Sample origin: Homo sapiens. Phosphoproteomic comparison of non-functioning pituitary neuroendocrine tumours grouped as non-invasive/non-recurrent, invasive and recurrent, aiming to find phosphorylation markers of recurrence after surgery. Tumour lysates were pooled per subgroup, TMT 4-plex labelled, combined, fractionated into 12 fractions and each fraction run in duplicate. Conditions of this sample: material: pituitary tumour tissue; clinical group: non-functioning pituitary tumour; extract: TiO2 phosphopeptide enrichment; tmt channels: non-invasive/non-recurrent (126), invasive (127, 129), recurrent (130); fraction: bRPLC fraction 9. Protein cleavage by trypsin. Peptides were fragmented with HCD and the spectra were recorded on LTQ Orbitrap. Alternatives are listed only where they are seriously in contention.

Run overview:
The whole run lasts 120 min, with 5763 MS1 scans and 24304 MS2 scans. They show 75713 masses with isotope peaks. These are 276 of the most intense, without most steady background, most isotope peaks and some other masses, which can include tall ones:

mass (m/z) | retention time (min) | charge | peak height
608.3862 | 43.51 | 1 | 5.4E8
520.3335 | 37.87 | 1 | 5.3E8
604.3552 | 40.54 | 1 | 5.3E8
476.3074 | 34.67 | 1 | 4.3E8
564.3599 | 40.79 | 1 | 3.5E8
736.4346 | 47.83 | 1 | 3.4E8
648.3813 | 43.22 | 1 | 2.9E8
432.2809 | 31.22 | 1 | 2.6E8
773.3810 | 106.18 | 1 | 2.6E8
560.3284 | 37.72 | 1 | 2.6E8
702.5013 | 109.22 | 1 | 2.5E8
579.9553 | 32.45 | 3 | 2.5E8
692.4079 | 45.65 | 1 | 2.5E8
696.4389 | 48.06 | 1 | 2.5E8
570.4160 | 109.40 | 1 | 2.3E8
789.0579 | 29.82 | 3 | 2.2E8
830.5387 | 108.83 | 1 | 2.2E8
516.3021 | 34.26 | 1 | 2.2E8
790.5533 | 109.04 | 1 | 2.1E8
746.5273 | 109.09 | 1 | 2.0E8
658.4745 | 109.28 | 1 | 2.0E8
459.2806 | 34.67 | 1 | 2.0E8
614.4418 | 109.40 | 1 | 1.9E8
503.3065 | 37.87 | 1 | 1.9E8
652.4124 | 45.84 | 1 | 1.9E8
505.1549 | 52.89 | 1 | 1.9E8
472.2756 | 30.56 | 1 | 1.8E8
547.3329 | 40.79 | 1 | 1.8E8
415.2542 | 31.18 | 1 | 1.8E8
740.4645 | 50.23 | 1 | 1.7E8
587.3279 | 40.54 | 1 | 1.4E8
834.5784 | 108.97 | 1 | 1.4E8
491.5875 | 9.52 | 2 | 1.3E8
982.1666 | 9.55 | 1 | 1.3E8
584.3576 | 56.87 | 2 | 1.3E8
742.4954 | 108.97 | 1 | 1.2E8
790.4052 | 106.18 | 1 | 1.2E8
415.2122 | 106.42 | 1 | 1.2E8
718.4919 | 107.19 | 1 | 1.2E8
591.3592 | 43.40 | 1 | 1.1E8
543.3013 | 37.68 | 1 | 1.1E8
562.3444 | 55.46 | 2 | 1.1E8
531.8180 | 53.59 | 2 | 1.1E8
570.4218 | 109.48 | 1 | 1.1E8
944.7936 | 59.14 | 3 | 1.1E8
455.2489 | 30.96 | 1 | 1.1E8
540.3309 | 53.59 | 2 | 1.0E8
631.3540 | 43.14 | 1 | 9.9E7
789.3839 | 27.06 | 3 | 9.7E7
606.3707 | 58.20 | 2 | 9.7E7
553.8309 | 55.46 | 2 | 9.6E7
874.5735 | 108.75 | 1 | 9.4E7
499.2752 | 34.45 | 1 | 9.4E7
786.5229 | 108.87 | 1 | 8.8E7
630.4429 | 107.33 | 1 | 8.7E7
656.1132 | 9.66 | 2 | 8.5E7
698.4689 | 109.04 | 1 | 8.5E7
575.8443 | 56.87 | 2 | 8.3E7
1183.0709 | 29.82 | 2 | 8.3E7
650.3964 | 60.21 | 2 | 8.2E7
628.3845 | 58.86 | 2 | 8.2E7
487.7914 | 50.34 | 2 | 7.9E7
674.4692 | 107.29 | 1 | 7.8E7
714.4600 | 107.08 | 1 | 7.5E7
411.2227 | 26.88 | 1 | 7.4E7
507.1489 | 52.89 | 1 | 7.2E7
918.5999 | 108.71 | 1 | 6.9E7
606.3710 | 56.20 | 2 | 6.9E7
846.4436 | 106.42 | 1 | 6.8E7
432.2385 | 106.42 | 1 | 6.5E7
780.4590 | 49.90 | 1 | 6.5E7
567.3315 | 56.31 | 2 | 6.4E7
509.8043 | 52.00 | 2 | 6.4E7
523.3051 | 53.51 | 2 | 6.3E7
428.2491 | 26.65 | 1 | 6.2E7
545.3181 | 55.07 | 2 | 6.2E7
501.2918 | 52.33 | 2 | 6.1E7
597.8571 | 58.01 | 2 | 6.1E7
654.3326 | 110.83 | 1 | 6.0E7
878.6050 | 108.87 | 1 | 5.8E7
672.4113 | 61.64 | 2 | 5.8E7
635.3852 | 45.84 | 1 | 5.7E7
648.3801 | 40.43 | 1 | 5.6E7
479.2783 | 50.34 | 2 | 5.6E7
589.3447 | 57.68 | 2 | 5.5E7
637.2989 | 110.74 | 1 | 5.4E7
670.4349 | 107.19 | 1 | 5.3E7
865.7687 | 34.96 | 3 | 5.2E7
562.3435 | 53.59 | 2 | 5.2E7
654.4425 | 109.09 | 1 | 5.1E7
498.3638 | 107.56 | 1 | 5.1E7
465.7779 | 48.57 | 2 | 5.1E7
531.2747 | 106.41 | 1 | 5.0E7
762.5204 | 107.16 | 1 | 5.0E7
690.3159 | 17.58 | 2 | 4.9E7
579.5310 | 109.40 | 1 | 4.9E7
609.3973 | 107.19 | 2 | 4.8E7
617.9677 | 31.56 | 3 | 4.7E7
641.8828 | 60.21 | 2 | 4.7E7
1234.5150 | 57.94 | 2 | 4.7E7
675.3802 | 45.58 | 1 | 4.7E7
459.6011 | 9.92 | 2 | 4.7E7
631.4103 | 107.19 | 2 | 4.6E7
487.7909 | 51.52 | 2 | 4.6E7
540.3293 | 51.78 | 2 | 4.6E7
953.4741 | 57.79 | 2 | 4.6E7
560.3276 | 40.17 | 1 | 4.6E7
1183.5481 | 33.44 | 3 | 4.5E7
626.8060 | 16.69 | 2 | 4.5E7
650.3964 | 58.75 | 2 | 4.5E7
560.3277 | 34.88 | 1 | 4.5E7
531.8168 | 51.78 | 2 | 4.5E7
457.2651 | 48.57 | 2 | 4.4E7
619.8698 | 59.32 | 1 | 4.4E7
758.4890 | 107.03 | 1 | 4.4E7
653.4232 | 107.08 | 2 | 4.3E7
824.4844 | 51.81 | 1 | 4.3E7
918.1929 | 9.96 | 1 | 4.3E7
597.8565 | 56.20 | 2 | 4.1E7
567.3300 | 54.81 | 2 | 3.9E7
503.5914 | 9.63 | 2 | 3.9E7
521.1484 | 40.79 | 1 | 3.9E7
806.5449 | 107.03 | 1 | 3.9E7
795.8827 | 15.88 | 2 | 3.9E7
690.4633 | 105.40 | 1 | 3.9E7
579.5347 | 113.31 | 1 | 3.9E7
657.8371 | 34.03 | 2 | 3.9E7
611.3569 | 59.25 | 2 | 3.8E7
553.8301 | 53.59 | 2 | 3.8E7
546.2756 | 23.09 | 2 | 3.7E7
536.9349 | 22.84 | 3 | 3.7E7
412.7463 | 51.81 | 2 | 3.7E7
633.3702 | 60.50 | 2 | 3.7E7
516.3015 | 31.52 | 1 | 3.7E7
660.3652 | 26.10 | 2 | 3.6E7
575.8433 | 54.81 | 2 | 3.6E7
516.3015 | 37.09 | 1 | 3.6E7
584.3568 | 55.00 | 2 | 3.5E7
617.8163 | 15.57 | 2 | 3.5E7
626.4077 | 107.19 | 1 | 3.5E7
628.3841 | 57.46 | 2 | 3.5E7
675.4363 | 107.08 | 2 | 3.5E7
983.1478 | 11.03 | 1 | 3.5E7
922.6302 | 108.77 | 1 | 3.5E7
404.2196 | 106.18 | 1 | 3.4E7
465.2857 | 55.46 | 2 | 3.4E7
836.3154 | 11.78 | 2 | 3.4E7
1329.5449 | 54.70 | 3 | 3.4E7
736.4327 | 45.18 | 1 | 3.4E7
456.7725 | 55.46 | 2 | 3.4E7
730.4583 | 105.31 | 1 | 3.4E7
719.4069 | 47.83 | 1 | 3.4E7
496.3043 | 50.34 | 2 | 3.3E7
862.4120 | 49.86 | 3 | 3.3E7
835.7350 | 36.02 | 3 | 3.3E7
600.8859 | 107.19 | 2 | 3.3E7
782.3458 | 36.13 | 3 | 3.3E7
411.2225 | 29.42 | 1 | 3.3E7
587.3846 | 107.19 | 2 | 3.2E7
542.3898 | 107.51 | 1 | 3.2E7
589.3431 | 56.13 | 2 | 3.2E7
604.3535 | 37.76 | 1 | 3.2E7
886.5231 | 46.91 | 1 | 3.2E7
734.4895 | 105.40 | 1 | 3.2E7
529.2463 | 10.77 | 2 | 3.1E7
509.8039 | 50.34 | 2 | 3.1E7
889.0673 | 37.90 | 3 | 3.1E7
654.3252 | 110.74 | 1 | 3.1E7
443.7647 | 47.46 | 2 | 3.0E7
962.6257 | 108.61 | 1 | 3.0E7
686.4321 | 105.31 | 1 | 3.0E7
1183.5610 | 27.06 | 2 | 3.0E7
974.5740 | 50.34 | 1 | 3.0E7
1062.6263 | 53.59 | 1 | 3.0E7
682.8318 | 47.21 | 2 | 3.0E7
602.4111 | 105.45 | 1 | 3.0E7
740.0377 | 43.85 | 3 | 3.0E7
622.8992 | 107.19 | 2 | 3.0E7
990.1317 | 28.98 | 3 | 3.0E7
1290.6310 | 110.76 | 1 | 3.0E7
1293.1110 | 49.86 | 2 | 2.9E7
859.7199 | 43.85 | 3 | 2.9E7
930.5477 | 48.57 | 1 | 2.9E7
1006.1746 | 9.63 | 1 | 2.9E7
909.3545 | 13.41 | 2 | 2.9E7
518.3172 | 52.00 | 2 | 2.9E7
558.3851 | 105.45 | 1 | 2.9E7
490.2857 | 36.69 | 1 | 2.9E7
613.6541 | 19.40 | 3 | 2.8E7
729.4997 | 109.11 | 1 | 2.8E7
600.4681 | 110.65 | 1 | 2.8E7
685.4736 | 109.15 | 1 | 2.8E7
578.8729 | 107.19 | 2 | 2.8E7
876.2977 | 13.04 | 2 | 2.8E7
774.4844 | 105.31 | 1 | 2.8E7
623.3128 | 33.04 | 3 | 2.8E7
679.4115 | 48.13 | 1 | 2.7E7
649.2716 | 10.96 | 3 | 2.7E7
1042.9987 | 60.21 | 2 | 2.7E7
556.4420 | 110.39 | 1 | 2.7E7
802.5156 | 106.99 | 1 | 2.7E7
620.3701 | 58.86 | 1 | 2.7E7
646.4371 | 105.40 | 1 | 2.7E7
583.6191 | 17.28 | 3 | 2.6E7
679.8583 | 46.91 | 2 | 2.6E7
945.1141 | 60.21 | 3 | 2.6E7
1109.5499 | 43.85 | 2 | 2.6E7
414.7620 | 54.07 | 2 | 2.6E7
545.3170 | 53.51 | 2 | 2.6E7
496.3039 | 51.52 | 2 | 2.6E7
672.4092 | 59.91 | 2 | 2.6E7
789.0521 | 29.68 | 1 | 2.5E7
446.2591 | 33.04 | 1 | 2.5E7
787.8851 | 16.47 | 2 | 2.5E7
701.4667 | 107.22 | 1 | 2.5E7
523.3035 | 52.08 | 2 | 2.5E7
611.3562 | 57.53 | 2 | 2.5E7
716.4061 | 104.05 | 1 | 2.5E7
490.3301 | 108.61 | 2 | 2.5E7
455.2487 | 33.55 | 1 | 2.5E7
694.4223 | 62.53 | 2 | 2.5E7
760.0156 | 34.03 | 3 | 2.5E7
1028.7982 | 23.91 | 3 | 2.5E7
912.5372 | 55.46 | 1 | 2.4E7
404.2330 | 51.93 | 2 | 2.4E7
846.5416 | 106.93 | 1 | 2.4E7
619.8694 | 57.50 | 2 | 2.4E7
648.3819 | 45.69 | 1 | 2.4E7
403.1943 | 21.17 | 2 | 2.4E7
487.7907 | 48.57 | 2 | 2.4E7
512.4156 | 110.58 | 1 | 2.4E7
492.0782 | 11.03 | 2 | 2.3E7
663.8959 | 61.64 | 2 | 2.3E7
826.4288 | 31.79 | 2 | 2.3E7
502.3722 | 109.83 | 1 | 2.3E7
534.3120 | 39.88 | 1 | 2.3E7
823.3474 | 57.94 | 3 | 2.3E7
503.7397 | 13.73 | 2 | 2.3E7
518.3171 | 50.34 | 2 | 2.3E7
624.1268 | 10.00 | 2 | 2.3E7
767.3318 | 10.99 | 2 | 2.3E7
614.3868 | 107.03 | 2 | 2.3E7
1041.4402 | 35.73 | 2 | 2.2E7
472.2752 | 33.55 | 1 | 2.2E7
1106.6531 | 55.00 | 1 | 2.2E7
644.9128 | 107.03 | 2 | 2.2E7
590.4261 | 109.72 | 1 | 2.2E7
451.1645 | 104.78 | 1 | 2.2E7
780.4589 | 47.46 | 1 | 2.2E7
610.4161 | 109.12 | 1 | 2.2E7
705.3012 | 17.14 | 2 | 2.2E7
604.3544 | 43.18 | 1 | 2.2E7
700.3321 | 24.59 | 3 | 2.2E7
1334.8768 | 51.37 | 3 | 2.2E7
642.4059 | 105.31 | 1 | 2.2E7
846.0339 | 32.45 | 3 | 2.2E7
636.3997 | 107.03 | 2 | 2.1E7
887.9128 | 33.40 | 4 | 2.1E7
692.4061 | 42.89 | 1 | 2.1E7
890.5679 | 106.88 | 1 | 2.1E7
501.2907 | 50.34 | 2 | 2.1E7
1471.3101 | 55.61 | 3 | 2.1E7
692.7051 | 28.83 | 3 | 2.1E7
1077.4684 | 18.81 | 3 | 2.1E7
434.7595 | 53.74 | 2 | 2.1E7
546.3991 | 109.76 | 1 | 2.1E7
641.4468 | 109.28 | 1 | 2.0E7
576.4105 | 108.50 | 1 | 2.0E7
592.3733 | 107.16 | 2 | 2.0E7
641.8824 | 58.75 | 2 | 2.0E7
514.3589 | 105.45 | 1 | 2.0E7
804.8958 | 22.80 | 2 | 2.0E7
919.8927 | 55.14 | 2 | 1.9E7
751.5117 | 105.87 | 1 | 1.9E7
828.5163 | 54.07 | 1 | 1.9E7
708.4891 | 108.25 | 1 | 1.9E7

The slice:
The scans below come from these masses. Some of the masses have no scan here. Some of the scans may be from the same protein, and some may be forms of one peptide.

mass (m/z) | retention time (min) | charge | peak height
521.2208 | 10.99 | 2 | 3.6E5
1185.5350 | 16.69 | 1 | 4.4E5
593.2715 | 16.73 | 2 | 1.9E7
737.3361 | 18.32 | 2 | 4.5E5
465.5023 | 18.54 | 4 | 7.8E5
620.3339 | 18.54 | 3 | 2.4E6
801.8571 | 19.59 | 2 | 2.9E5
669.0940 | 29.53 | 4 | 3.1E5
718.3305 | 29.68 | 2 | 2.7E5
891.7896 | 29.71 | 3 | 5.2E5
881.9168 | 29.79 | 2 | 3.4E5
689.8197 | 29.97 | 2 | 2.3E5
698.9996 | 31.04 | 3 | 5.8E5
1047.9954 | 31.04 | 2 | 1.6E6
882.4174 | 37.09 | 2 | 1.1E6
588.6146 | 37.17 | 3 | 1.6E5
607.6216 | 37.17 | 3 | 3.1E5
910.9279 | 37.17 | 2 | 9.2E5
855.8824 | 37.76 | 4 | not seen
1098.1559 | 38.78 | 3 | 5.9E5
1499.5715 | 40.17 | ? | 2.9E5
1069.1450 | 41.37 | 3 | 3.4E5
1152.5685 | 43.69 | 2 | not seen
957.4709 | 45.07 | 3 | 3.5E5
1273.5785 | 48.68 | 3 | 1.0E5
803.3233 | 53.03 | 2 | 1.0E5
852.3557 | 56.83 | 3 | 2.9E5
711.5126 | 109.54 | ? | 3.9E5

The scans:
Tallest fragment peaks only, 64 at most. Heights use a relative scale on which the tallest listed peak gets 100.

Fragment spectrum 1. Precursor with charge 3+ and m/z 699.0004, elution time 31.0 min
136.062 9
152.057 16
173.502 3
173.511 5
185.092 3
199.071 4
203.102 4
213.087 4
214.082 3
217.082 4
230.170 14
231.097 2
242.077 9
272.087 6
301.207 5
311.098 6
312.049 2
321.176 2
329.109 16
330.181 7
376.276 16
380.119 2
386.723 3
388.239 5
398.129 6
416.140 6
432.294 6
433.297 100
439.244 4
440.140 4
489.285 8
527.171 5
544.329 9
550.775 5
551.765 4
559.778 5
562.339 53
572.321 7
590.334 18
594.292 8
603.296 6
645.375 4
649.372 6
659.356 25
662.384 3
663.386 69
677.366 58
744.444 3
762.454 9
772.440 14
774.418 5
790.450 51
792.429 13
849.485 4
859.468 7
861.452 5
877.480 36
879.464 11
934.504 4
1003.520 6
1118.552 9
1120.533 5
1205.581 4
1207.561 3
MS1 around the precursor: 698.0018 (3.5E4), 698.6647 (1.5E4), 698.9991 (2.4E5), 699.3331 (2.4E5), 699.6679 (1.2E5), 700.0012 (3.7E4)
Identified fragments:
- y1 +K[TMT6plex], 376.276
- y2 +G, 433.297
- y3 +E, 562.339
- y4 +T, 663.386
- y5 +E, 792.429
- y6 +S, 879.464
- b1 +[TMT6plex]-A, 301.207
- b2 +S, 388.239
- b3 +T, 489.285
- b4 +T, 590.334
- b5 +S, 677.366
- b6 +L, 790.450
- b7 +S, 877.480
- b8 +G, 934.504
- y3-H2O, 544.329
- y4-H2O, 645.375
- y5-H2O, 774.418
- y6-H2O, 861.452
- y9-H3PO4, 1120.533
- y10-H3PO4, 1207.561
- b4-H2O, 572.321
- b5-H2O, 659.356
- b6-H2O, 772.440
- b7-H2O, 859.468
- b9-H3PO4, 1003.520
- b10-H3PO4, 1118.552
- b11-H3PO4, 1205.581
- a5, 649.372
- a6, 762.454
- a7, 849.485
- internal TT-H2O, 185.092
- internal SE-H2O, 199.071
- internal TT, 203.102
- internal ET-H2O, 213.087
- internal SE, 217.082
- internal ET, 231.097
- tag ion, 230.170
Shortlist:
1) [TMT6plex]-ASTTSLSGS[Phospho]DSETEGK[TMT6plex] - very high

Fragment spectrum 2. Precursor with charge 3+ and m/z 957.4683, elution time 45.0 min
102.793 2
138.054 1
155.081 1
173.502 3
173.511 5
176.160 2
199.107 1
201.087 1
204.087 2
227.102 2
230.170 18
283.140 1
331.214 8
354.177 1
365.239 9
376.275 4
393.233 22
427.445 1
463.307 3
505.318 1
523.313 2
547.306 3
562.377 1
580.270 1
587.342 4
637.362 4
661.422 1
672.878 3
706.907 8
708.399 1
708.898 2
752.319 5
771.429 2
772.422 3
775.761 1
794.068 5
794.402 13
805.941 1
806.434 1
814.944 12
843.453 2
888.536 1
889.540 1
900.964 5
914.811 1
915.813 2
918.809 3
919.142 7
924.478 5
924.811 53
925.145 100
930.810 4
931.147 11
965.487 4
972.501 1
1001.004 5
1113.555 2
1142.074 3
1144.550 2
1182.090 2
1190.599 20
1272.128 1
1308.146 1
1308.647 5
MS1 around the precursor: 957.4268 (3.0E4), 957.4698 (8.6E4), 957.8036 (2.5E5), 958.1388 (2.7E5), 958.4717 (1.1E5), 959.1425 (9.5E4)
Identified fragments:
- y1 +K[TMT6plex], 376.275
- y2 +E, 505.318
- y3 +R, 661.422
- y3++, 331.214
- y7++, 523.313
- y8++ +Q, 587.342
- b1 +[TMT6plex]-Y, 393.233
- b3 +PG, 547.306
- b5 +PQ, 772.422
- b6 +A, 843.453
- b7 +E, 972.501
- b9 +GD, 1144.550
- y11-H3PO4++, 706.907
- y12-H3PO4++, 771.429
- y13-H3PO4++, 814.944
- y15-H3PO4++, 900.964
- y16-H3PO4++, 965.487
- y17-H3PO4++, 1001.004
- y19-H3PO4++, 1113.555
- y20-H3PO4++, 1142.074
- y21-H3PO4++, 1190.599
- a1, 365.239
- precursor-H3PO4+++, 924.811
- internal PG, 155.081
- internal AE, 201.087
- internal GPQ, 283.140
- internal GPQA, 354.177
- internal PGPQAE, 580.270
- tag ion, 230.170
- precursor-H3PO4+++ M+1, 925.145
Shortlist:
1) [TMT6plex]-YPGPQAEGDSEGLS[Phospho]QGLVDREK[TMT6plex] - high

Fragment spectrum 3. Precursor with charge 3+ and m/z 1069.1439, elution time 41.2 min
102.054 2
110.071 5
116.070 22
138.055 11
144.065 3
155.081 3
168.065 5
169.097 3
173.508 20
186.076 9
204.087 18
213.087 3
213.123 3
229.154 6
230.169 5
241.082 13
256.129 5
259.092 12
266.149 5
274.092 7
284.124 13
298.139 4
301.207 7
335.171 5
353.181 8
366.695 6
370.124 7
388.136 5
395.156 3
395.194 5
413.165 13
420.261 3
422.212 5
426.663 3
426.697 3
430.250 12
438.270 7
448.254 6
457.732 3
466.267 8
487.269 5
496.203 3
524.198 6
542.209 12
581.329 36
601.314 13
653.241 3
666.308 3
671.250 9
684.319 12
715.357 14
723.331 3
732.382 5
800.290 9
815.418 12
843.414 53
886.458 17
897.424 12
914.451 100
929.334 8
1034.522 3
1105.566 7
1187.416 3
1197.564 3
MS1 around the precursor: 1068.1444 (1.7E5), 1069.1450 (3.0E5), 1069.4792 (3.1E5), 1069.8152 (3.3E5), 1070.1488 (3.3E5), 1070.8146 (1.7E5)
Identified fragments:
- y1 +P, 116.070
- y2 +L, 229.154
- y6, 581.329
- y10, 1034.522
- y11 +A, 1105.566
- b1 +[TMT6plex]-A, 301.207
- b2 +E, 430.250
- b3 +G, 487.269
- b4 +N, 601.314
- b5 +N, 715.357
- b6 +Q, 843.414
- b7 +A, 914.451
- b10 +PGE, 1197.564
- y5-H2O, 466.267
- b7-NH3, 897.424
- a6, 815.418
- a7, 886.458
- internal PG, 155.081
- internal AP, 169.097
- internal EE-H2O, 241.082
- internal PAS, 256.129
- internal EE, 259.092
- internal PPA, 266.149
- internal PGE, 284.124
- internal PPAS, 353.181
- internal EEE-H2O, 370.124
- internal EEE, 388.136
- internal PGEE, 413.165
- internal PGEEE, 542.209
- internal PGEEEE, 671.250
- Imm-E, 102.054
- Imm-H, 110.071
- tag ion, 230.169
Shortlist:
1) [TMT6plex]-AEGNNQAPGEEEEEEEEATNTHPPASLP - high

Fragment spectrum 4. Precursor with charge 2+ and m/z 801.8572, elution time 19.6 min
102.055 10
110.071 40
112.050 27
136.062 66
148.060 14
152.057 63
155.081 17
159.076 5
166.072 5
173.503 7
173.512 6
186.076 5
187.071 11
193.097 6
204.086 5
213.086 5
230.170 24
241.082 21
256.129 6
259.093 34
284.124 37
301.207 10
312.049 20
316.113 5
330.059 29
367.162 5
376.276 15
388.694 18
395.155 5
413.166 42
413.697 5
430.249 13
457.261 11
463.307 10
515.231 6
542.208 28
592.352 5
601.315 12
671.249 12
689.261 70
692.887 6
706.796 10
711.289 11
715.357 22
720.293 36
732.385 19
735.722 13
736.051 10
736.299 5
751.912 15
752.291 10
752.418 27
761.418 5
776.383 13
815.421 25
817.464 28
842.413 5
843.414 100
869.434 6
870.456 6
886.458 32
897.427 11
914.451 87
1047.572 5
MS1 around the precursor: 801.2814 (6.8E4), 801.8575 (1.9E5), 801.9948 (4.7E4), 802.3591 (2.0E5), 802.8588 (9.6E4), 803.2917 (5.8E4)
Relative to scan 3, the neutral mass is about 1602.71 Da lighter. The peaks in common include that scan's b1, b2, b4, b5, b6 and b7.
Identified fragments:
- y1 +E, 148.060
- y6, 689.261
- b1 +[TMT6plex]-A, 301.207
- b2 +E, 430.249
- b4 +GN, 601.315
- b5 +N, 715.357
- b6 +Q, 843.414
- b7 +A, 914.451
- y2-H2O, 259.093
- y6-H2O, 671.249
- b7-NH3, 897.427
- a6, 815.421
- a7, 886.458
- internal PGE, 284.124
- internal GEE, 316.113
- internal PGEE, 413.166
- internal PGEEE, 542.208
- Imm-E, 102.055
- tag ion, 230.170
Shortlist:
1) [TMT6plex]-AEGNNQAPGEEEE - very high

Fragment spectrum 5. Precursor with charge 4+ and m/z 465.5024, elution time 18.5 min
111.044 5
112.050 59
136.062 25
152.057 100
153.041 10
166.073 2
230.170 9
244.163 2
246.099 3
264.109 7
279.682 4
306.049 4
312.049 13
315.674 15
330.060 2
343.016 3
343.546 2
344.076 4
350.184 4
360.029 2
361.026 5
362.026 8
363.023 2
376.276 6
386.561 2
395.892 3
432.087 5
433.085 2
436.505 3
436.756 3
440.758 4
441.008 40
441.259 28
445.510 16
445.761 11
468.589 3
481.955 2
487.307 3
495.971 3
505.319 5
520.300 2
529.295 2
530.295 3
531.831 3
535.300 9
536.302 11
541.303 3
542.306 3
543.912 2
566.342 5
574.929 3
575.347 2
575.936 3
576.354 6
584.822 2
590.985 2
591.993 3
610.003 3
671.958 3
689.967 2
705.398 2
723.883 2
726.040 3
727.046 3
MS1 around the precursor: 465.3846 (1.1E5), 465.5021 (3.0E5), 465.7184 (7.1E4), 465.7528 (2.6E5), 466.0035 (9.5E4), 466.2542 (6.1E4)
Identified fragments:
- y1 +K[TMT6plex], 376.276
- y2 +E, 505.319
- y3 +A, 576.354
- y4 +E, 705.398
- y5++ +K[TMT6plex], 531.831
- b3++ +[TMT6plex]-RED, 315.674
- y2-H2O, 487.307
- y6-H3PO4++, 566.342
- b4-H3PO4++, 350.184
- precursor-H3PO4++++, 441.008
- tag ion, 230.170
- precursor-H3PO4++++ M+1, 441.259
Shortlist:
1) [TMT6plex]-REDS[Phospho]K[TMT6plex]EAEK[TMT6plex] - very high

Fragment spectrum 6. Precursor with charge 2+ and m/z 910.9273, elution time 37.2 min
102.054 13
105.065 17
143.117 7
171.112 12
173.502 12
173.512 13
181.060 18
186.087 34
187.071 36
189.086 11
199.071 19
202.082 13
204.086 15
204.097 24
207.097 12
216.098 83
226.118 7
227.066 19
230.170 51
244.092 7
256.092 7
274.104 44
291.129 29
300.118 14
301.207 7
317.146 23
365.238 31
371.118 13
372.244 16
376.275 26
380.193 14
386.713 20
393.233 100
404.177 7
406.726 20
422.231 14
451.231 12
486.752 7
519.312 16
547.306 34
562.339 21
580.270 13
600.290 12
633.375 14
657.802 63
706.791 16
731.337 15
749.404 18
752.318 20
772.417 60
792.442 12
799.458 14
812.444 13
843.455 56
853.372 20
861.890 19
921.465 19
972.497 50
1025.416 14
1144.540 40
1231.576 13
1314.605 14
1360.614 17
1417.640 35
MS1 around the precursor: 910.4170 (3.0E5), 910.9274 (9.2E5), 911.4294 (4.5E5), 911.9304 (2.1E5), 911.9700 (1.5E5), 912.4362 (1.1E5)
Against scan 2, this peptide measures about 1049.54 Da lighter. Shared peaks include scan 2's b1, b3, b5, b6, b7 and b9.
Identified fragments:
- y2 +QG, 204.097
- y3 +S, 291.129
- b1 +[TMT6plex]-Y, 393.233
- b3 +PG, 547.306
- b5 +PQ, 772.417
- b6 +A, 843.455
- b7 +E, 972.497
- b9 +GD, 1144.540
- b10 +S, 1231.576
- b11 +E, 1360.614
- b12 +G, 1417.640
- y2-H2O, 186.087
- y2-NH3, 187.071
- y3-NH3, 274.104
- a1, 365.238
- a3, 519.312
- internal PGPQ, 380.193
- internal PGPQA, 451.231
- internal PGPQAE, 580.270
- Imm-E, 102.054
- tag ion, 230.170
Shortlist:
1) [TMT6plex]-YPGPQAEGDSEGLSQG - very high

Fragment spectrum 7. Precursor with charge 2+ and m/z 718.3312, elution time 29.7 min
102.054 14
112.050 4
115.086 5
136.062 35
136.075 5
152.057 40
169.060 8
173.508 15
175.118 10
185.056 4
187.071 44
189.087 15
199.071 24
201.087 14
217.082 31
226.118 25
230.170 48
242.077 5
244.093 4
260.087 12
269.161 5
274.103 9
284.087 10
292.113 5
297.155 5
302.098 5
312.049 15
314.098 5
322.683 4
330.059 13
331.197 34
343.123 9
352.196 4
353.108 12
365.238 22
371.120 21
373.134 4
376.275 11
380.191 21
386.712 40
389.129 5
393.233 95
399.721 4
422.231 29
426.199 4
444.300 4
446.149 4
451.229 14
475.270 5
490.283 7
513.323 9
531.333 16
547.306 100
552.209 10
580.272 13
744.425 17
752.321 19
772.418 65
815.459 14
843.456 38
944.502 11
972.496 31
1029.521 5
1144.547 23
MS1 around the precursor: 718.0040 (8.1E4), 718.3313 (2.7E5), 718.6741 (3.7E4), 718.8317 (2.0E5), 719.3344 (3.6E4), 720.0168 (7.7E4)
Against scan 6, this peptide measures about 385.19 Da lighter. Shared peaks include scan 6's b1, b3, b5, b6, b7 and b9.
Identified fragments:
- y3 +SEG, 292.113
- b1 +[TMT6plex]-Y, 393.233
- b2 +P, 490.283
- b3 +G, 547.306
- b5 +PQ, 772.418
- b6 +A, 843.456
- b7 +E, 972.496
- b8 +G, 1029.521
- b9 +D, 1144.547
- y2-H2O, 187.071
- y3-H2O, 274.103
- y4-H2O, 389.129
- y5-H2O, 446.149
- a1, 365.238
- a5, 744.425
- a6, 815.459
- a7, 944.502
- internal GDS-H2O, 242.077
- internal GDS, 260.087
- internal EGD-H2O, 284.087
- internal PQA, 297.155
- internal EGD, 302.098
- internal AEGD, 373.134
- internal PGPQ, 380.191
- internal PQAE, 426.199
- internal PGPQA, 451.229
- internal PGPQAE, 580.272
- Imm-E, 102.054
- Imm-Y, 136.075
- tag ion, 230.170
Shortlist:
1) [TMT6plex]-YPGPQAEGDSEG - very high

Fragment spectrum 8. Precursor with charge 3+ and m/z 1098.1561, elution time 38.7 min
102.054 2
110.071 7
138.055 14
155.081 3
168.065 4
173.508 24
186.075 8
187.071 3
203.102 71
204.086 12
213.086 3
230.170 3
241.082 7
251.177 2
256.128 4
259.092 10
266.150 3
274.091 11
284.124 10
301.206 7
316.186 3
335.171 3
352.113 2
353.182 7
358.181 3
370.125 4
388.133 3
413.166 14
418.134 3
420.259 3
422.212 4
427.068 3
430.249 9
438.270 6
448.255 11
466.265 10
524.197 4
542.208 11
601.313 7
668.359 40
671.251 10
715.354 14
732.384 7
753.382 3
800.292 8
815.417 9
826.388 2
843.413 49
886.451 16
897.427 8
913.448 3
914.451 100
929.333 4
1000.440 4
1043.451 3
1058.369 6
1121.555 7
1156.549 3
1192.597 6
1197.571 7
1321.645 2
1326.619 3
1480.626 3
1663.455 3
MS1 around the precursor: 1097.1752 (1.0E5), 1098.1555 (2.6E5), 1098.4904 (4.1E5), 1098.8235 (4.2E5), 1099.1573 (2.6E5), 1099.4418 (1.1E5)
Relative to scan 3, the neutral mass is about 87.04 Da heavier. The peaks in common include scan 3's b1, b2, b4, b5, b6, b7 and b10. Moved by the same mass: that scan's y1 to 203.102 (y2 here), y2 to 316.186 (y3 here), y6 to 668.359 (y7 here), y10 to 1121.555 (y11 here), y11 to 1192.597 (y12 here).
Identified fragments:
- y2 +PS, 203.102
- y3 +L, 316.186
- y7, 668.359
- y11, 1121.555
- y12 +A, 1192.597
- y13 +E, 1321.645
- b1 +[TMT6plex]-A, 301.206
- b2 +E, 430.249
- b4 +GN, 601.313
- b5 +N, 715.354
- b6 +Q, 843.413
- b7 +A, 914.451
- b10 +PGE, 1197.571
- b11 +E, 1326.619
- b6-NH3, 826.388
- b7-NH3, 897.427
- b26-NH3++, 1480.626
- a6, 815.417
- a7, 886.451
- internal PG, 155.081
- internal EG, 187.071
- internal EE-H2O, 241.082
- internal PAS, 256.128
- internal EE, 259.092
- internal PPA, 266.150
- internal PGE, 284.124
- internal PPAS, 353.182
- internal EEE-H2O, 370.125
- internal EEE, 388.133
- internal PGEE, 413.166
- internal PPASL, 466.265
- internal PGEEE, 542.208
- internal PGEEEE, 671.251
- Imm-E, 102.054
- Imm-H, 110.071
- tag ion, 230.170
Shortlist:
1) [TMT6plex]-AEGNNQAPGEEEEEEEEATNTHPPASLPS - very high

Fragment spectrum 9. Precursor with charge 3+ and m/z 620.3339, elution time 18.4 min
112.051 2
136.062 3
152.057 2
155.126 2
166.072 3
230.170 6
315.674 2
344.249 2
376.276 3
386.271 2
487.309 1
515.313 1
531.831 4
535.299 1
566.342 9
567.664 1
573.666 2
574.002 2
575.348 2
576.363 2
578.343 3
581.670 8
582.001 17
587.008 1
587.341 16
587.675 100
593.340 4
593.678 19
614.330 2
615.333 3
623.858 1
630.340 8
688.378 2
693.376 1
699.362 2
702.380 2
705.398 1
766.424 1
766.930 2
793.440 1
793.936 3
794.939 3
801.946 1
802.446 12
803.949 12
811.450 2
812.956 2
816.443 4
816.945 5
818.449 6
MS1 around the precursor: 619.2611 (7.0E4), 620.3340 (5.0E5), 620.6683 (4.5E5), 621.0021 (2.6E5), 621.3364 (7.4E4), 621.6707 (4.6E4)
The same neutral mass as scan 5, in a different charge state and at about the same time. Recurring here: scan 5's b3++, y1, y4 and y5++.
Identified fragments:
- y1 +K[TMT6plex], 376.276
- y4 +EAE, 705.398
- y5++ +K[TMT6plex], 531.831
- y6++ +S[Phospho], 615.333
- b1 +[TMT6plex]-R, 386.271
- b2 +E, 515.313
- b3 +D, 630.340
- b3++, 315.674
- y2-H2O, 487.309
- y4-NH3, 688.378
- y6-H3PO4++, 566.342
- y7-H3PO4++, 623.858
- b4-H3PO4, 699.362
- b6-H3PO4++, 593.340
- b8-H3PO4++, 693.376
- precursor-H3PO4+++, 587.675
- precursor-H2O+++, 614.330
- tag ion, 230.170
Shortlist:
1) [TMT6plex]-REDS[Phospho]K[TMT6plex]EAEK[TMT6plex] - very high

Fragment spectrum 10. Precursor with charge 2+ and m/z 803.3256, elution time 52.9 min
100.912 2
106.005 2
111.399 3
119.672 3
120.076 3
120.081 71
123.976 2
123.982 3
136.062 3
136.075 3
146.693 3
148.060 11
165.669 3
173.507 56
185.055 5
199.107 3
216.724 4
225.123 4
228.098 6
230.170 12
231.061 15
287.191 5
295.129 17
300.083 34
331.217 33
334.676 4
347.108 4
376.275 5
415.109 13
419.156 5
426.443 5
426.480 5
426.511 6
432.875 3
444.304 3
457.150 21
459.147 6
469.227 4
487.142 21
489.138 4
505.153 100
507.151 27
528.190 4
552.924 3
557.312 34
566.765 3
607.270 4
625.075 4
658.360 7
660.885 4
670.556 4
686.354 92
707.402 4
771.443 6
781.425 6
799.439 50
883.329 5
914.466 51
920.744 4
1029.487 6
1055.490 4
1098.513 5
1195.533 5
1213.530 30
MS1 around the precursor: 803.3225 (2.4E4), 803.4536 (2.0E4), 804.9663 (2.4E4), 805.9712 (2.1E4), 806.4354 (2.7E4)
Identified fragments:
- y1 +E, 148.060
- y2 +F, 295.129
- b1 +[TMT6plex]-T, 331.217
- b3 +PE, 557.312
- b4 +E, 686.354
- b5 +L, 799.439
- b6 +D, 914.466
- b7 +D, 1029.487
- b5-H2O, 781.425
- b8-H3PO4, 1098.513
- b9-H3PO4, 1213.530
- a4, 658.360
- a5, 771.443
- internal DD, 231.061
- internal PEEL, 469.227
- Imm-F, 120.081
- tag ion, 230.170
Shortlist:
1) [TMT6plex]-TPEELDDS[Phospho]DFE - very high

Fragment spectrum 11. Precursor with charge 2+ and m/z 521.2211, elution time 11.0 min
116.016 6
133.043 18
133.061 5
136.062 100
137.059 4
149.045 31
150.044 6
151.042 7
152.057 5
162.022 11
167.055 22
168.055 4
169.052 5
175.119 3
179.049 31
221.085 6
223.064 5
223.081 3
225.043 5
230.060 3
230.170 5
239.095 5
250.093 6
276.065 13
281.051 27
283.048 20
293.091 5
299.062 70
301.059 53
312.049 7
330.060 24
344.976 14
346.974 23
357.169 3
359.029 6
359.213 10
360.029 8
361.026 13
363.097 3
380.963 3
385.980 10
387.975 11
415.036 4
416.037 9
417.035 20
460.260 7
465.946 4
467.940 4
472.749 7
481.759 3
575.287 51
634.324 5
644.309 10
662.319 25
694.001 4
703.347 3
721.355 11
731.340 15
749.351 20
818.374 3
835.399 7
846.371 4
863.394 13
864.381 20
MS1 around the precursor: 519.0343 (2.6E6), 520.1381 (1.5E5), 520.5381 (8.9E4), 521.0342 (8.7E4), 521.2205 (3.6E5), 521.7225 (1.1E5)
Identified fragments:
- y1 +C[Carbamidomethyl], 179.049
- y2 +N, 293.091
- b1 +[TMT6plex]-E, 359.213
- b2 +T, 460.260
- b3 +D, 575.287
- b4 +S, 662.319
- b5 +S, 749.351
- b6 +N, 863.394
- y2-NH3, 276.065
- y3-NH3, 363.097
- b4-H2O, 644.309
- b5-H2O, 731.340
- b6-NH3, 846.371
- a4, 634.324
- a5, 721.355
- a6, 835.399
- Imm-C(cam), 133.043
- tag ion, 230.170
Shortlist:
1) [TMT6plex]-ETDSSNC[Carbamidomethyl] - very high

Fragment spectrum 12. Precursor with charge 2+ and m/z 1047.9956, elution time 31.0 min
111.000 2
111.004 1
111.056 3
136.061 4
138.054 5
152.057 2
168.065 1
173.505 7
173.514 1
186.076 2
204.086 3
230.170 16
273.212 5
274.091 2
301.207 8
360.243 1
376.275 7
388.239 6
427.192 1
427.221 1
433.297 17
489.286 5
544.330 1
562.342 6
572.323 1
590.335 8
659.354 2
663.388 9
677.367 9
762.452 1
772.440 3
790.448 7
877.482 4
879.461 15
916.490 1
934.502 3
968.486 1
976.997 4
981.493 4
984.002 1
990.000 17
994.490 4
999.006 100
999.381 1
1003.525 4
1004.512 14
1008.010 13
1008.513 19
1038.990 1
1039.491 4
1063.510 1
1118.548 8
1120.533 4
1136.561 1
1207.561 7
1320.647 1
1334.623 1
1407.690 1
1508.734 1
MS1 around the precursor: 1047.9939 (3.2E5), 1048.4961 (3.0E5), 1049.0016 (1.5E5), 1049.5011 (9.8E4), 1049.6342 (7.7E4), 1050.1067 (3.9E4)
The same neutral mass as scan 1, at another charge and at about the same time. The peaks in common include that scan's b6, b7, b8, y1, y2, y3, y4 and y6.
Identified fragments:
- y1 +K[TMT6plex], 376.275
- y2 +G, 433.297
- y3 +E, 562.342
- y4 +T, 663.388
- y6 +SE, 879.461
- y7 +D, 994.490
- b1 +[TMT6plex]-A, 301.207
- b2 +S, 388.239
- b3 +T, 489.286
- b4 +T, 590.335
- b5 +S, 677.367
- b6 +L, 790.448
- b7 +S, 877.482
- b8 +G, 934.502
- y3-H2O, 544.330
- y8-H3PO4, 1063.510
- y9-H3PO4, 1120.533
- y10-H3PO4, 1207.561
- y11-H3PO4, 1320.647
- y12-H3PO4, 1407.690
- y13-H3PO4, 1508.734
- b4-H2O, 572.323
- b5-H2O, 659.354
- b6-H2O, 772.440
- b8-H2O, 916.490
- b9-H3PO4, 1003.525
- b10-H3PO4, 1118.548
- b12-H3PO4, 1334.623
- a1, 273.212
- a2, 360.243
- a6, 762.452
- precursor-H3PO4++, 999.006
- precursor-H2O++, 1038.990
- precursor-NH3++, 1039.491
- tag ion, 230.170
Shortlist:
1) [TMT6plex]-ASTTSLSGS[Phospho]DSETEGK[TMT6plex] - very high

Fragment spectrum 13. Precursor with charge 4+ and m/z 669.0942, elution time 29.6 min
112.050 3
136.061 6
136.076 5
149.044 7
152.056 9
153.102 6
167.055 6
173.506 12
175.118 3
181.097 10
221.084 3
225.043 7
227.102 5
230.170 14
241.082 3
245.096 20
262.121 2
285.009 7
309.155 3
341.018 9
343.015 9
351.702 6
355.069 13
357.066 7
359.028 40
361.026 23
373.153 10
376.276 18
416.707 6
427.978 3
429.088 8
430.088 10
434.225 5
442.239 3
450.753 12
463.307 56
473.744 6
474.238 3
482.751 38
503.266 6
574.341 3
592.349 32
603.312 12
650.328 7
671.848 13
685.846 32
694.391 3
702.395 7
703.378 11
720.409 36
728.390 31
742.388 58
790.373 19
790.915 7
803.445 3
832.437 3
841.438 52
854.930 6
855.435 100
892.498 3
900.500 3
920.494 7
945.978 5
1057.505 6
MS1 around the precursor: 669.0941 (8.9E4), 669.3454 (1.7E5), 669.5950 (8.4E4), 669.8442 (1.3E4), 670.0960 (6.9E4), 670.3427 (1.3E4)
Identified fragments:
- y1 +K[TMT6plex], 376.276
- y2 +S, 463.307
- y3 +E, 592.349
- y4 +Q, 720.409
- y5++ +M[Oxidation], 434.225
- y6++ +P, 482.751
- b3 +[TMT6plex]-SGE, 503.266
- b6 +ATD, 790.373
- b11++, 650.328
- b12++ +A, 685.846
- b13++ +L, 742.388
- b14++ +P, 790.915
- b15++ +E, 855.435
- y3-H2O, 574.341
- y4-H2O, 702.395
- y4-NH3, 703.378
- y4-H2O++, 351.702
- y5-CH4SO, 803.445
- y6-CH4SO, 900.500
- y6-CH4SO++, 450.753
- y6-H2O++, 473.744
- y6-NH3++, 474.238
- b9-NH3, 1057.505
- internal PE, 227.102
- internal PM[Oxidation], 245.096
- internal PM[Oxidation]Q, 373.153
- tag ion, 230.170
Shortlist:
1) [TMT6plex]-SGEATDGARPQALPEPM[Oxidation]QESK[TMT6plex] - very high

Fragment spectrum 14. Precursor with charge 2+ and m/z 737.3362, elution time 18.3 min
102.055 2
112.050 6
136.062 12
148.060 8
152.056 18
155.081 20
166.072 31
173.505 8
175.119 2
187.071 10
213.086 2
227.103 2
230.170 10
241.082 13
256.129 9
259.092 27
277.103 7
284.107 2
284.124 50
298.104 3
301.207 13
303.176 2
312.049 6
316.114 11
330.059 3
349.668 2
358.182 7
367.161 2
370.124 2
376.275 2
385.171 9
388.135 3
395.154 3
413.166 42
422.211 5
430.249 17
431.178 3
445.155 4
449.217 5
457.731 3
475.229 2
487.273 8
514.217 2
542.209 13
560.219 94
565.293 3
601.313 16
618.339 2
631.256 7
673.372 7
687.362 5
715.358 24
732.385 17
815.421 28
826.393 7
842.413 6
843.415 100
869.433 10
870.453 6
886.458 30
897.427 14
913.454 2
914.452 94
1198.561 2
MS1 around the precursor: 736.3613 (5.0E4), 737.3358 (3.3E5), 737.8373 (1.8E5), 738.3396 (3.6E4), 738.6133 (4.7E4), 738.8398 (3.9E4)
Relative to scan 4, this peptide measures about 129.04 Da lighter. Shared peaks include scan 4's b1, b2, b4, b5, b6, b7 and y1. Shifted by that mass: that scan's y6 to 560.219 (y5 here).
Identified fragments:
- y1 +E, 148.060
- y2 +E, 277.103
- y5 +PGE, 560.219
- y6 +A, 631.256
- b1 +[TMT6plex]-A, 301.207
- b2 +E, 430.249
- b3 +G, 487.273
- b4 +N, 601.313
- b5 +N, 715.358
- b6 +Q, 843.415
- b7 +A, 914.452
- y2-H2O, 259.092
- y3-H2O, 388.135
- y4-H2O, 445.155
- y5-H2O, 542.209
- b6-NH3, 826.393
- b7-NH3, 897.427
- a5, 687.362
- a6, 815.421
- a7, 886.458
- internal PG, 155.081
- internal EG, 187.071
- internal PGE, 284.124
- internal GEE-H2O, 298.104
- internal GEE, 316.114
- internal PGEE, 413.166
- Imm-E, 102.055
- tag ion, 230.170
Shortlist:
1) [TMT6plex]-AEGNNQAPGEEE - very high

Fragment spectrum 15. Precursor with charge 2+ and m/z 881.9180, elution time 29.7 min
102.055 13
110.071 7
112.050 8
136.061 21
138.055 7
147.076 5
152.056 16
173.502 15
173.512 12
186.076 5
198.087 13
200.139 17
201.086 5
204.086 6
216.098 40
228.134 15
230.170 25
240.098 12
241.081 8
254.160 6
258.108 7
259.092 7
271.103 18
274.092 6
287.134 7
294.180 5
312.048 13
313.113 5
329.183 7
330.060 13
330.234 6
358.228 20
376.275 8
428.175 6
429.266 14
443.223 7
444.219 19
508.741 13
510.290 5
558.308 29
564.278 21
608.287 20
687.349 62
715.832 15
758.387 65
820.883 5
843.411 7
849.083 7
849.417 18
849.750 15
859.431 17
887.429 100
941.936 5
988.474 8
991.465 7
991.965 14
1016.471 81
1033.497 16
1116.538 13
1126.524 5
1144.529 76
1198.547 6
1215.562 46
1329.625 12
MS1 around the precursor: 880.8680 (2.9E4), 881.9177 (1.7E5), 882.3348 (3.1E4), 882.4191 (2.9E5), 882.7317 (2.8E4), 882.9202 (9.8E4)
Identified fragments:
- b1 +[TMT6plex]-Q, 358.228
- b2 +A, 429.266
- b3 +E, 558.308
- b4 +E, 687.349
- b5 +A, 758.387
- b6 +E, 887.429
- b7 +E, 1016.471
- b8 +Q, 1144.529
- b8-H2O, 1126.524
- a1, 330.234
- a6, 859.431
- a7, 988.474
- a8, 1116.538
- internal QS-H2O, 198.087
- internal NL-CO, 200.139
- internal AE, 201.086
- internal QS, 216.098
- internal NL, 228.134
- internal EQ-H2O, 240.098
- internal EE-H2O, 241.081
- internal EQ, 258.108
- internal EE, 259.092
- internal TNL, 329.183
- internal NTNL, 443.223
- Imm-E, 102.055
- tag ion, 230.170
Shortlist:
1) [TMT6plex]-QAEEAEEQSNTNLA - very high

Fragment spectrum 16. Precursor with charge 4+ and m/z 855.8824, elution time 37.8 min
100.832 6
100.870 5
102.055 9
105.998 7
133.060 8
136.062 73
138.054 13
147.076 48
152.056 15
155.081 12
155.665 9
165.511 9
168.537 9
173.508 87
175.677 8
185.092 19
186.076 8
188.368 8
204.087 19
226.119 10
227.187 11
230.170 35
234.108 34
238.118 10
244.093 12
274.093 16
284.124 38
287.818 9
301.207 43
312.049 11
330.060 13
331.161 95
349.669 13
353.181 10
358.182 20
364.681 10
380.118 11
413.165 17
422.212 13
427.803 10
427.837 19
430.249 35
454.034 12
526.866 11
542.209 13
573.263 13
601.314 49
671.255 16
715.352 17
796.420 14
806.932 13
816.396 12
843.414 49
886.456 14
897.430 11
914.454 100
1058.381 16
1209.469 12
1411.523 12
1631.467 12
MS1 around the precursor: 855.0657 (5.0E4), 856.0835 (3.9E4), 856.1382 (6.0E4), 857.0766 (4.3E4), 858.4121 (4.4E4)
Against scan 8, the neutral mass is about 128.05 Da heavier. Shared peaks include scan 8's b1, b2, b4, b5, b6 and b7. Moved by the same mass: scan 8's y2 to 331.161 (y3 here), y7 to 796.420 (y8 here).
Identified fragments:
- y1 +Q, 147.076
- y2 +S, 234.108
- y3 +P, 331.161
- y8, 796.420
- b1 +[TMT6plex]-A, 301.207
- b2 +E, 430.249
- b4 +GN, 601.314
- b5 +N, 715.352
- b6 +Q, 843.414
- b7 +A, 914.454
- b7-NH3, 897.430
- a7, 886.456
- internal APG, 226.119
- internal PGE, 284.124
- internal PPAS, 353.181
- internal PGEE, 413.165
- internal PGEEE, 542.209
- internal PGEEEE, 671.255
- Imm-E, 102.055
- tag ion, 230.170
Shortlist:
1) [TMT6plex]-AEGNNQAPGEEEEEEEEATNTHPPASLPSQ - high

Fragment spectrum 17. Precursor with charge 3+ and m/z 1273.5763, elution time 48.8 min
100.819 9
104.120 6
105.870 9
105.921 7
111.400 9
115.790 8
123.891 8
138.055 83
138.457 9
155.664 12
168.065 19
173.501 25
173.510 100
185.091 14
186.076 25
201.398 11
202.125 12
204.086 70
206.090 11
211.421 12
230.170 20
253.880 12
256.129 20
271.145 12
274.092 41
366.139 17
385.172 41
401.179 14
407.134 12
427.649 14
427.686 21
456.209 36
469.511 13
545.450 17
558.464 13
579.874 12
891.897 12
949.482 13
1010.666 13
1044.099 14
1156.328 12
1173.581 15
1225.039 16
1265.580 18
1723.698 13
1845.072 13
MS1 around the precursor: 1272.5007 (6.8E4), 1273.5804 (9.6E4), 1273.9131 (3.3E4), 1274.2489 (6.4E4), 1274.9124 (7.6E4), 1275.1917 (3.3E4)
Identified fragments:
- y13++, 949.482
- y19++, 1265.580
- b2 +[Acetyl]-AA, 185.091
- b3 +A, 256.129
- b4 +E, 385.172
- b5 +A, 456.209
- tag ion, 230.170
Shortlist:
1) [Acetyl]-AAAEAANC[Carbamidomethyl]IM[Oxidation]EVSC[Carbamidomethyl]GQAESSEK[TMT6plex]PNAEDM[Oxidation]TSK[TMT6plex] - low

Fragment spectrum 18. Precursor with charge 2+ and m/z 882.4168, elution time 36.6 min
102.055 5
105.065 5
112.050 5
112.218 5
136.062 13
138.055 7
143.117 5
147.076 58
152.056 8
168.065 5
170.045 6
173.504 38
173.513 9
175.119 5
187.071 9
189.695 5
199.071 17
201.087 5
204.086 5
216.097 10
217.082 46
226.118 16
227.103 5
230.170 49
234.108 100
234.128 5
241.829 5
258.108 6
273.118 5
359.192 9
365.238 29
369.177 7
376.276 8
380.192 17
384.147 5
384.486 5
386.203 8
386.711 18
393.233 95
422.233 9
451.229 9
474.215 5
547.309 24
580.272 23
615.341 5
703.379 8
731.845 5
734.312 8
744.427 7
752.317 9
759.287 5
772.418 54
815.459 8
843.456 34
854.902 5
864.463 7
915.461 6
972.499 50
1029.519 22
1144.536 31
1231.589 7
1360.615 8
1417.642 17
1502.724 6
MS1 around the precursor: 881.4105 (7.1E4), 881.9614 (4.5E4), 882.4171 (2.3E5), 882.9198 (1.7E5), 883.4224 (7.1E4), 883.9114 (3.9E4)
Relative to scan 6, the neutral mass is about 57.02 Da lighter. The peaks in common include that scan's b3, b5, b6, b7, b9, b10, b11 and b12. Shifted by that mass: that scan's y2 to 147.076 (y1 here), y3 to 234.108 (y2 here).
Identified fragments:
- y1 +Q, 147.076
- y2 +S, 234.108
- b1 +[TMT6plex]-Y, 393.233
- b3 +PG, 547.309
- b5 +PQ, 772.418
- b6 +A, 843.456
- b7 +E, 972.499
- b8 +G, 1029.519
- b9 +D, 1144.536
- b10 +S, 1231.589
- b11 +E, 1360.615
- b12 +G, 1417.642
- y2-H2O, 216.097
- y2-NH3, 217.082
- y4-H2O, 386.203
- a1, 365.238
- a5, 744.427
- a6, 815.459
- internal EG, 187.071
- internal AE, 201.087
- internal PQ, 226.118
- internal AEG, 258.108
- internal PGPQ, 380.192
- internal PGPQA, 451.229
- internal PGPQAE, 580.272
- Imm-E, 102.055
- tag ion, 230.170
Shortlist:
1) [TMT6plex]-YPGPQAEGDSEGLSQ - very high

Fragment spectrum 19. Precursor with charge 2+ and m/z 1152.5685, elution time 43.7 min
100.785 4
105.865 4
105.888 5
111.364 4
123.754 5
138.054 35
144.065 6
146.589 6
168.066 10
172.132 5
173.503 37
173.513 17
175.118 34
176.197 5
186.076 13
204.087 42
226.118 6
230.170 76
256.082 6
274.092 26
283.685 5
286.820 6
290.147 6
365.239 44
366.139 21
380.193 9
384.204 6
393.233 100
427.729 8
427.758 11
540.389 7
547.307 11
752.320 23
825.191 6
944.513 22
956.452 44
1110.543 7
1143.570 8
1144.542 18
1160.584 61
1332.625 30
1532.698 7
Against scan 6, the neutral mass is about 483.28 Da heavier. Shared peaks include that scan's b1, b3 and b9.
Identified fragments:
- y1 +R, 175.118
- y2 +D, 290.147
- y9, 944.513
- y11 +SE, 1160.584
- y13 +GD, 1332.625
- y15 +AE, 1532.698
- y19++, 956.452
- b1 +[TMT6plex]-Y, 393.233
- b3 +PG, 547.307
- b9, 1144.542
- a1, 365.239
- precursor-H2O++, 1143.570
- internal PQ, 226.118
- internal PGPQ, 380.193
- tag ion, 230.170
Shortlist:
1) [TMT6plex]-YPGPQAEGDSEGLSQGLVDR - high

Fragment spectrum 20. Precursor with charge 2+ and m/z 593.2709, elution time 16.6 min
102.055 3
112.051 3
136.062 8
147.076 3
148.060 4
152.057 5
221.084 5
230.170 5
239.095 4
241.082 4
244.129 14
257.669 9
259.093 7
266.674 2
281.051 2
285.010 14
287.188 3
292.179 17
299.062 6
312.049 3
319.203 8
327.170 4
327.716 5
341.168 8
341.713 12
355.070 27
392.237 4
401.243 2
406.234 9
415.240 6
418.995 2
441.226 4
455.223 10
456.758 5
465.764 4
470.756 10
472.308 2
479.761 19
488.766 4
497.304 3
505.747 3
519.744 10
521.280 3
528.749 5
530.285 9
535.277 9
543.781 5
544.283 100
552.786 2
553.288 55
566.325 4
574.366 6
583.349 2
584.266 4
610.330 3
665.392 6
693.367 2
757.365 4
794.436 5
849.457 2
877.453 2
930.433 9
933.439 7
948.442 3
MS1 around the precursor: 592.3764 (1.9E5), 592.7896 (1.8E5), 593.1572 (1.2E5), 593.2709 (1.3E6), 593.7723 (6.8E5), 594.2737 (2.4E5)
Identified fragments:
- y1 +E, 148.060
- b1 +[TMT6plex]-G, 287.188
- b4++ +ARS[Phospho], 341.168
- b6++ +VE, 455.223
- b7++ +E, 519.744
- y2-H2O, 259.093
- b3-NH3, 497.304
- b4-H3PO4, 583.349
- b4-H3PO4++, 292.179
- b5-H3PO4++, 341.713
- b6-H3PO4++, 406.234
- b7-H3PO4++, 470.756
- precursor-H3PO4++, 544.283
- precursor-H2O++, 584.266
- Imm-E, 102.055
- tag ion, 230.170
Shortlist:
1) [TMT6plex]-GARS[Phospho]VEEE - very high

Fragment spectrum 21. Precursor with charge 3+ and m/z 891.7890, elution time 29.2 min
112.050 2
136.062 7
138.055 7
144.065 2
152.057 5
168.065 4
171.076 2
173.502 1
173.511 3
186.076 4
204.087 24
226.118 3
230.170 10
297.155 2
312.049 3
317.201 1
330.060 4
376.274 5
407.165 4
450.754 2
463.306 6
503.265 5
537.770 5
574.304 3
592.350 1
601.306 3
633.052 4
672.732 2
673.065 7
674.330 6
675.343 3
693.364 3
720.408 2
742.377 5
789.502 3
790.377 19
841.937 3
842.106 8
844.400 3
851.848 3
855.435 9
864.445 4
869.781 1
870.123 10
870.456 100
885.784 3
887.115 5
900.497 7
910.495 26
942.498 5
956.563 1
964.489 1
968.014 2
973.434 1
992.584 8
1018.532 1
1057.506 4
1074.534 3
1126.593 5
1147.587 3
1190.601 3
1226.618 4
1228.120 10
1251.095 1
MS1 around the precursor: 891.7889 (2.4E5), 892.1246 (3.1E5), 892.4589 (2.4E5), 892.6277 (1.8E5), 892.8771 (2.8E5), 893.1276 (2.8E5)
Same neutral mass as scan 13, in a different charge state and at about the same time. The peaks in common include that scan's b3, b6, b15++, y1, y2, y3 and y4.
Identified fragments:
- y1 +K[TMT6plex], 376.274
- y2 +S, 463.306
- y3 +E, 592.350
- y4 +Q, 720.408
- y6 +PM[Oxidation], 964.489
- y8 +PE, 1190.601
- y15++, 942.498
- b1 +[TMT6plex]-S, 317.201
- b3 +GE, 503.265
- b4 +A, 574.304
- b5 +T, 675.343
- b6 +D, 790.377
- b9 +GAR, 1074.534
- b9++, 537.770
- b15++, 855.435
- y6-CH4SO, 900.497
- y8-CH4SO, 1126.593
- y15-CH4SO++, 910.495
- b9-NH3, 1057.506
- precursor-CH4SO+++, 870.456
- precursor-H2O+++, 885.784
- internal PQA, 297.155
- tag ion, 230.170
Shortlist:
1) [TMT6plex]-SGEATDGARPQALPEPM[Oxidation]QESK[TMT6plex] - very high

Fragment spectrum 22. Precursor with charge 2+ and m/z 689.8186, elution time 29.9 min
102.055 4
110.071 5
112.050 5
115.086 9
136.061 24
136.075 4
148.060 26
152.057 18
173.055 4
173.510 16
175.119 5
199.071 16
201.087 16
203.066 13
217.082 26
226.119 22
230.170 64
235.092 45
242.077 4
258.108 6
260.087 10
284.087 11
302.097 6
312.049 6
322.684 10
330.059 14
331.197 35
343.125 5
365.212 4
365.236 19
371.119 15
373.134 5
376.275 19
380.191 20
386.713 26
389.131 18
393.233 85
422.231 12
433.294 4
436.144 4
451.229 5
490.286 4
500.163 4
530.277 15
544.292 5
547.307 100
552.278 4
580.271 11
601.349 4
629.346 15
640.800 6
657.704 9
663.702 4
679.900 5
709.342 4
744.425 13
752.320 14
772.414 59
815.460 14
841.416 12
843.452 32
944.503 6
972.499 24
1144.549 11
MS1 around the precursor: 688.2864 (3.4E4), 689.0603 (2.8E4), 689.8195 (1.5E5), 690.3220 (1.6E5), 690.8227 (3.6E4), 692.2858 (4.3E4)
Relative to scan 7, this peptide measures about 57.03 Da lighter. The peaks in common include scan 7's b1, b2, b3, b5, b6, b7 and b9. Moved by the same mass: scan 7's y3 to 235.092 (y2 here).
Identified fragments:
- y1 +E, 148.060
- y2 +S, 235.092
- b1 +[TMT6plex]-Y, 393.233
- b2 +P, 490.286
- b3 +G, 547.307
- b5 +PQ, 772.414
- b6 +A, 843.452
- b7 +E, 972.499
- b9 +GD, 1144.549
- y2-H2O, 217.082
- y4-H2O, 389.131
- a1, 365.236
- a5, 744.425
- a6, 815.460
- a7, 944.503
- internal GD, 173.055
- internal AE, 201.087
- internal DS, 203.066
- internal PQ, 226.119
- internal GDS-H2O, 242.077
- internal AEG, 258.108
- internal GDS, 260.087
- internal EGD-H2O, 284.087
- internal EGD, 302.097
- internal AEGD, 373.134
- internal PGPQ, 380.191
- internal PGPQA, 451.229
- internal PGPQAE, 580.271
- Imm-E, 102.055
- Imm-Y, 136.075
- tag ion, 230.170
Shortlist:
1) [TMT6plex]-YPGPQAEGDSE - very high

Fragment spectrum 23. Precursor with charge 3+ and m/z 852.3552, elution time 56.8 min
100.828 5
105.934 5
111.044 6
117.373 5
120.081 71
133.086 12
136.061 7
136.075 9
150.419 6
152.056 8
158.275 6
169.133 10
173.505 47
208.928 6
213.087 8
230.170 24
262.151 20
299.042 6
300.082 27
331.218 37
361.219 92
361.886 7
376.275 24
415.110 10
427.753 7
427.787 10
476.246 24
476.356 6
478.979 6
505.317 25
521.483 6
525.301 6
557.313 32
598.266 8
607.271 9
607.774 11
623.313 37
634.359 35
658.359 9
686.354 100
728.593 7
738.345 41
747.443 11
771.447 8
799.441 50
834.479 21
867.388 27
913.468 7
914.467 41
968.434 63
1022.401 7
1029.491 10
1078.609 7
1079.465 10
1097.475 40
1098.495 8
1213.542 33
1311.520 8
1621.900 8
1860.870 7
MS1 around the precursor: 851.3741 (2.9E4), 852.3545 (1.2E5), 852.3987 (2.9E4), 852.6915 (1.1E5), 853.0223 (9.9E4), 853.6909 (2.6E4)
Against scan 10, the neutral mass is about 949.41 Da heavier. The peaks in common include scan 10's b1, b3, b4, b5, b6 and b7. Moved by the same mass: that scan's y1 to 1097.475 (y9 here).
Identified fragments:
- y2 +RS, 262.151
- y3 +V, 361.219
- y4 +D, 476.246
- y5 +F, 623.313
- y6 +D, 738.345
- y7 +E, 867.388
- y8 +T, 968.434
- y9 +E, 1097.475
- b1 +[TMT6plex]-T, 331.218
- b3 +PE, 557.313
- b4 +E, 686.354
- b5 +L, 799.441
- b6 +D, 914.467
- b7 +D, 1029.491
- b9 +S[Phospho]D, 1311.520
- y9-H2O, 1079.465
- b9-H3PO4, 1213.542
- a4, 658.359
- a5, 771.447
- Imm-F, 120.081
- tag ion, 230.170
Shortlist:
1) [TMT6plex]-TPEELDDS[Phospho]DFETEDFDVRS - very high

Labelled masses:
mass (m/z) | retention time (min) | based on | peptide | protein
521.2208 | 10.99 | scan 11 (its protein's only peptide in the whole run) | [TMT6plex]-ETDSSNC[Carbamidomethyl] | SHTN1 (rests on one peptide)
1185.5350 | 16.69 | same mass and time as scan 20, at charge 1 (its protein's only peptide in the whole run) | [TMT6plex]-GARS[Phospho]VEEE | TMEM109 (rests on one peptide)
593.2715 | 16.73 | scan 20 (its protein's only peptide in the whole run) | [TMT6plex]-GARS[Phospho]VEEE | TMEM109 (rests on one peptide)
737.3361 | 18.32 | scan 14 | [TMT6plex]-AEGNNQAPGEEE | CHGA
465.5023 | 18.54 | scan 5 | [TMT6plex]-REDS[Phospho]K[TMT6plex]EAEK[TMT6plex] | CHGA
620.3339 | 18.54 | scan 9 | [TMT6plex]-REDS[Phospho]K[TMT6plex]EAEK[TMT6plex] | CHGA
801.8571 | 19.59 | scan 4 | [TMT6plex]-AEGNNQAPGEEEE | CHGA
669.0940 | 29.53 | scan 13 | [TMT6plex]-SGEATDGARPQALPEPM[Oxidation]QESK[TMT6plex] | CHGA
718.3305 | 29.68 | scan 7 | [TMT6plex]-YPGPQAEGDSEG | CHGA
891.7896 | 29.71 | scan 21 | [TMT6plex]-SGEATDGARPQALPEPM[Oxidation]QESK[TMT6plex] | CHGA
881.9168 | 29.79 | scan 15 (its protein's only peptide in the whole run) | [TMT6plex]-QAEEAEEQSNTNLA | MYH2 (rests on one peptide)
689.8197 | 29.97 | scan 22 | [TMT6plex]-YPGPQAEGDSE | CHGA
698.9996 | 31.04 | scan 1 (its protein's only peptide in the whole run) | [TMT6plex]-ASTTSLSGS[Phospho]DSETEGK[TMT6plex] | CMTR1 (rests on one peptide)
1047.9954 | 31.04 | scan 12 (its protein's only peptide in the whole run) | [TMT6plex]-ASTTSLSGS[Phospho]DSETEGK[TMT6plex] | CMTR1 (rests on one peptide)
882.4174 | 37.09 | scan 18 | [TMT6plex]-YPGPQAEGDSEGLSQ | CHGA
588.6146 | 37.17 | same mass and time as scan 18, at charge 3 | [TMT6plex]-YPGPQAEGDSEGLSQ | CHGA
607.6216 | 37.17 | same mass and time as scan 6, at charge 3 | [TMT6plex]-YPGPQAEGDSEGLSQG | CHGA
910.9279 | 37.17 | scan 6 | [TMT6plex]-YPGPQAEGDSEGLSQG | CHGA
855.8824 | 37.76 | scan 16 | [TMT6plex]-AEGNNQAPGEEEEEEEEATNTHPPASLPSQ | CHGA
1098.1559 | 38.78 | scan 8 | [TMT6plex]-AEGNNQAPGEEEEEEEEATNTHPPASLPS | CHGA
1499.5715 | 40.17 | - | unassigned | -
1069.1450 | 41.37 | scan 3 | [TMT6plex]-AEGNNQAPGEEEEEEEEATNTHPPASLP | CHGA
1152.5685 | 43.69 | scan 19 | [TMT6plex]-YPGPQAEGDSEGLSQGLVDR | CHGA
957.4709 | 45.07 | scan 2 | [TMT6plex]-YPGPQAEGDSEGLS[Phospho]QGLVDREK[TMT6plex] | CHGA
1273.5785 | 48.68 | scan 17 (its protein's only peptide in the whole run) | [Acetyl]-AAAEAANC[Carbamidomethyl]IM[Oxidation]EVSC[Carbamidomethyl]GQAESSEK[TMT6plex]PNAEDM[Oxidation]TSK[TMT6plex] (uncertain) | PRMT1 (or a close relative), if the peptide is right (rests on one peptide)
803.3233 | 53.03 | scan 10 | [TMT6plex]-TPEELDDS[Phospho]DFE | CTNNA1
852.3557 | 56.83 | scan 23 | [TMT6plex]-TPEELDDS[Phospho]DFETEDFDVRS | CTNNA1
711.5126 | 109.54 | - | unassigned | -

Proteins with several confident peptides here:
- Scans 2, 3, 4, 5, 6, 7, 8, 9, 13, 14, 16, 18, 19, 21 and 22: 13 peptides of Chromogranin-A (CHGA, P10645). These scans cover residues 133-192 and 194-215 of its 457 residues.
- Scans 10 and 23: 2 peptides of Catenin alpha-1 (CTNNA1, P35221). These scans cover residues 634-652 of its 906 residues.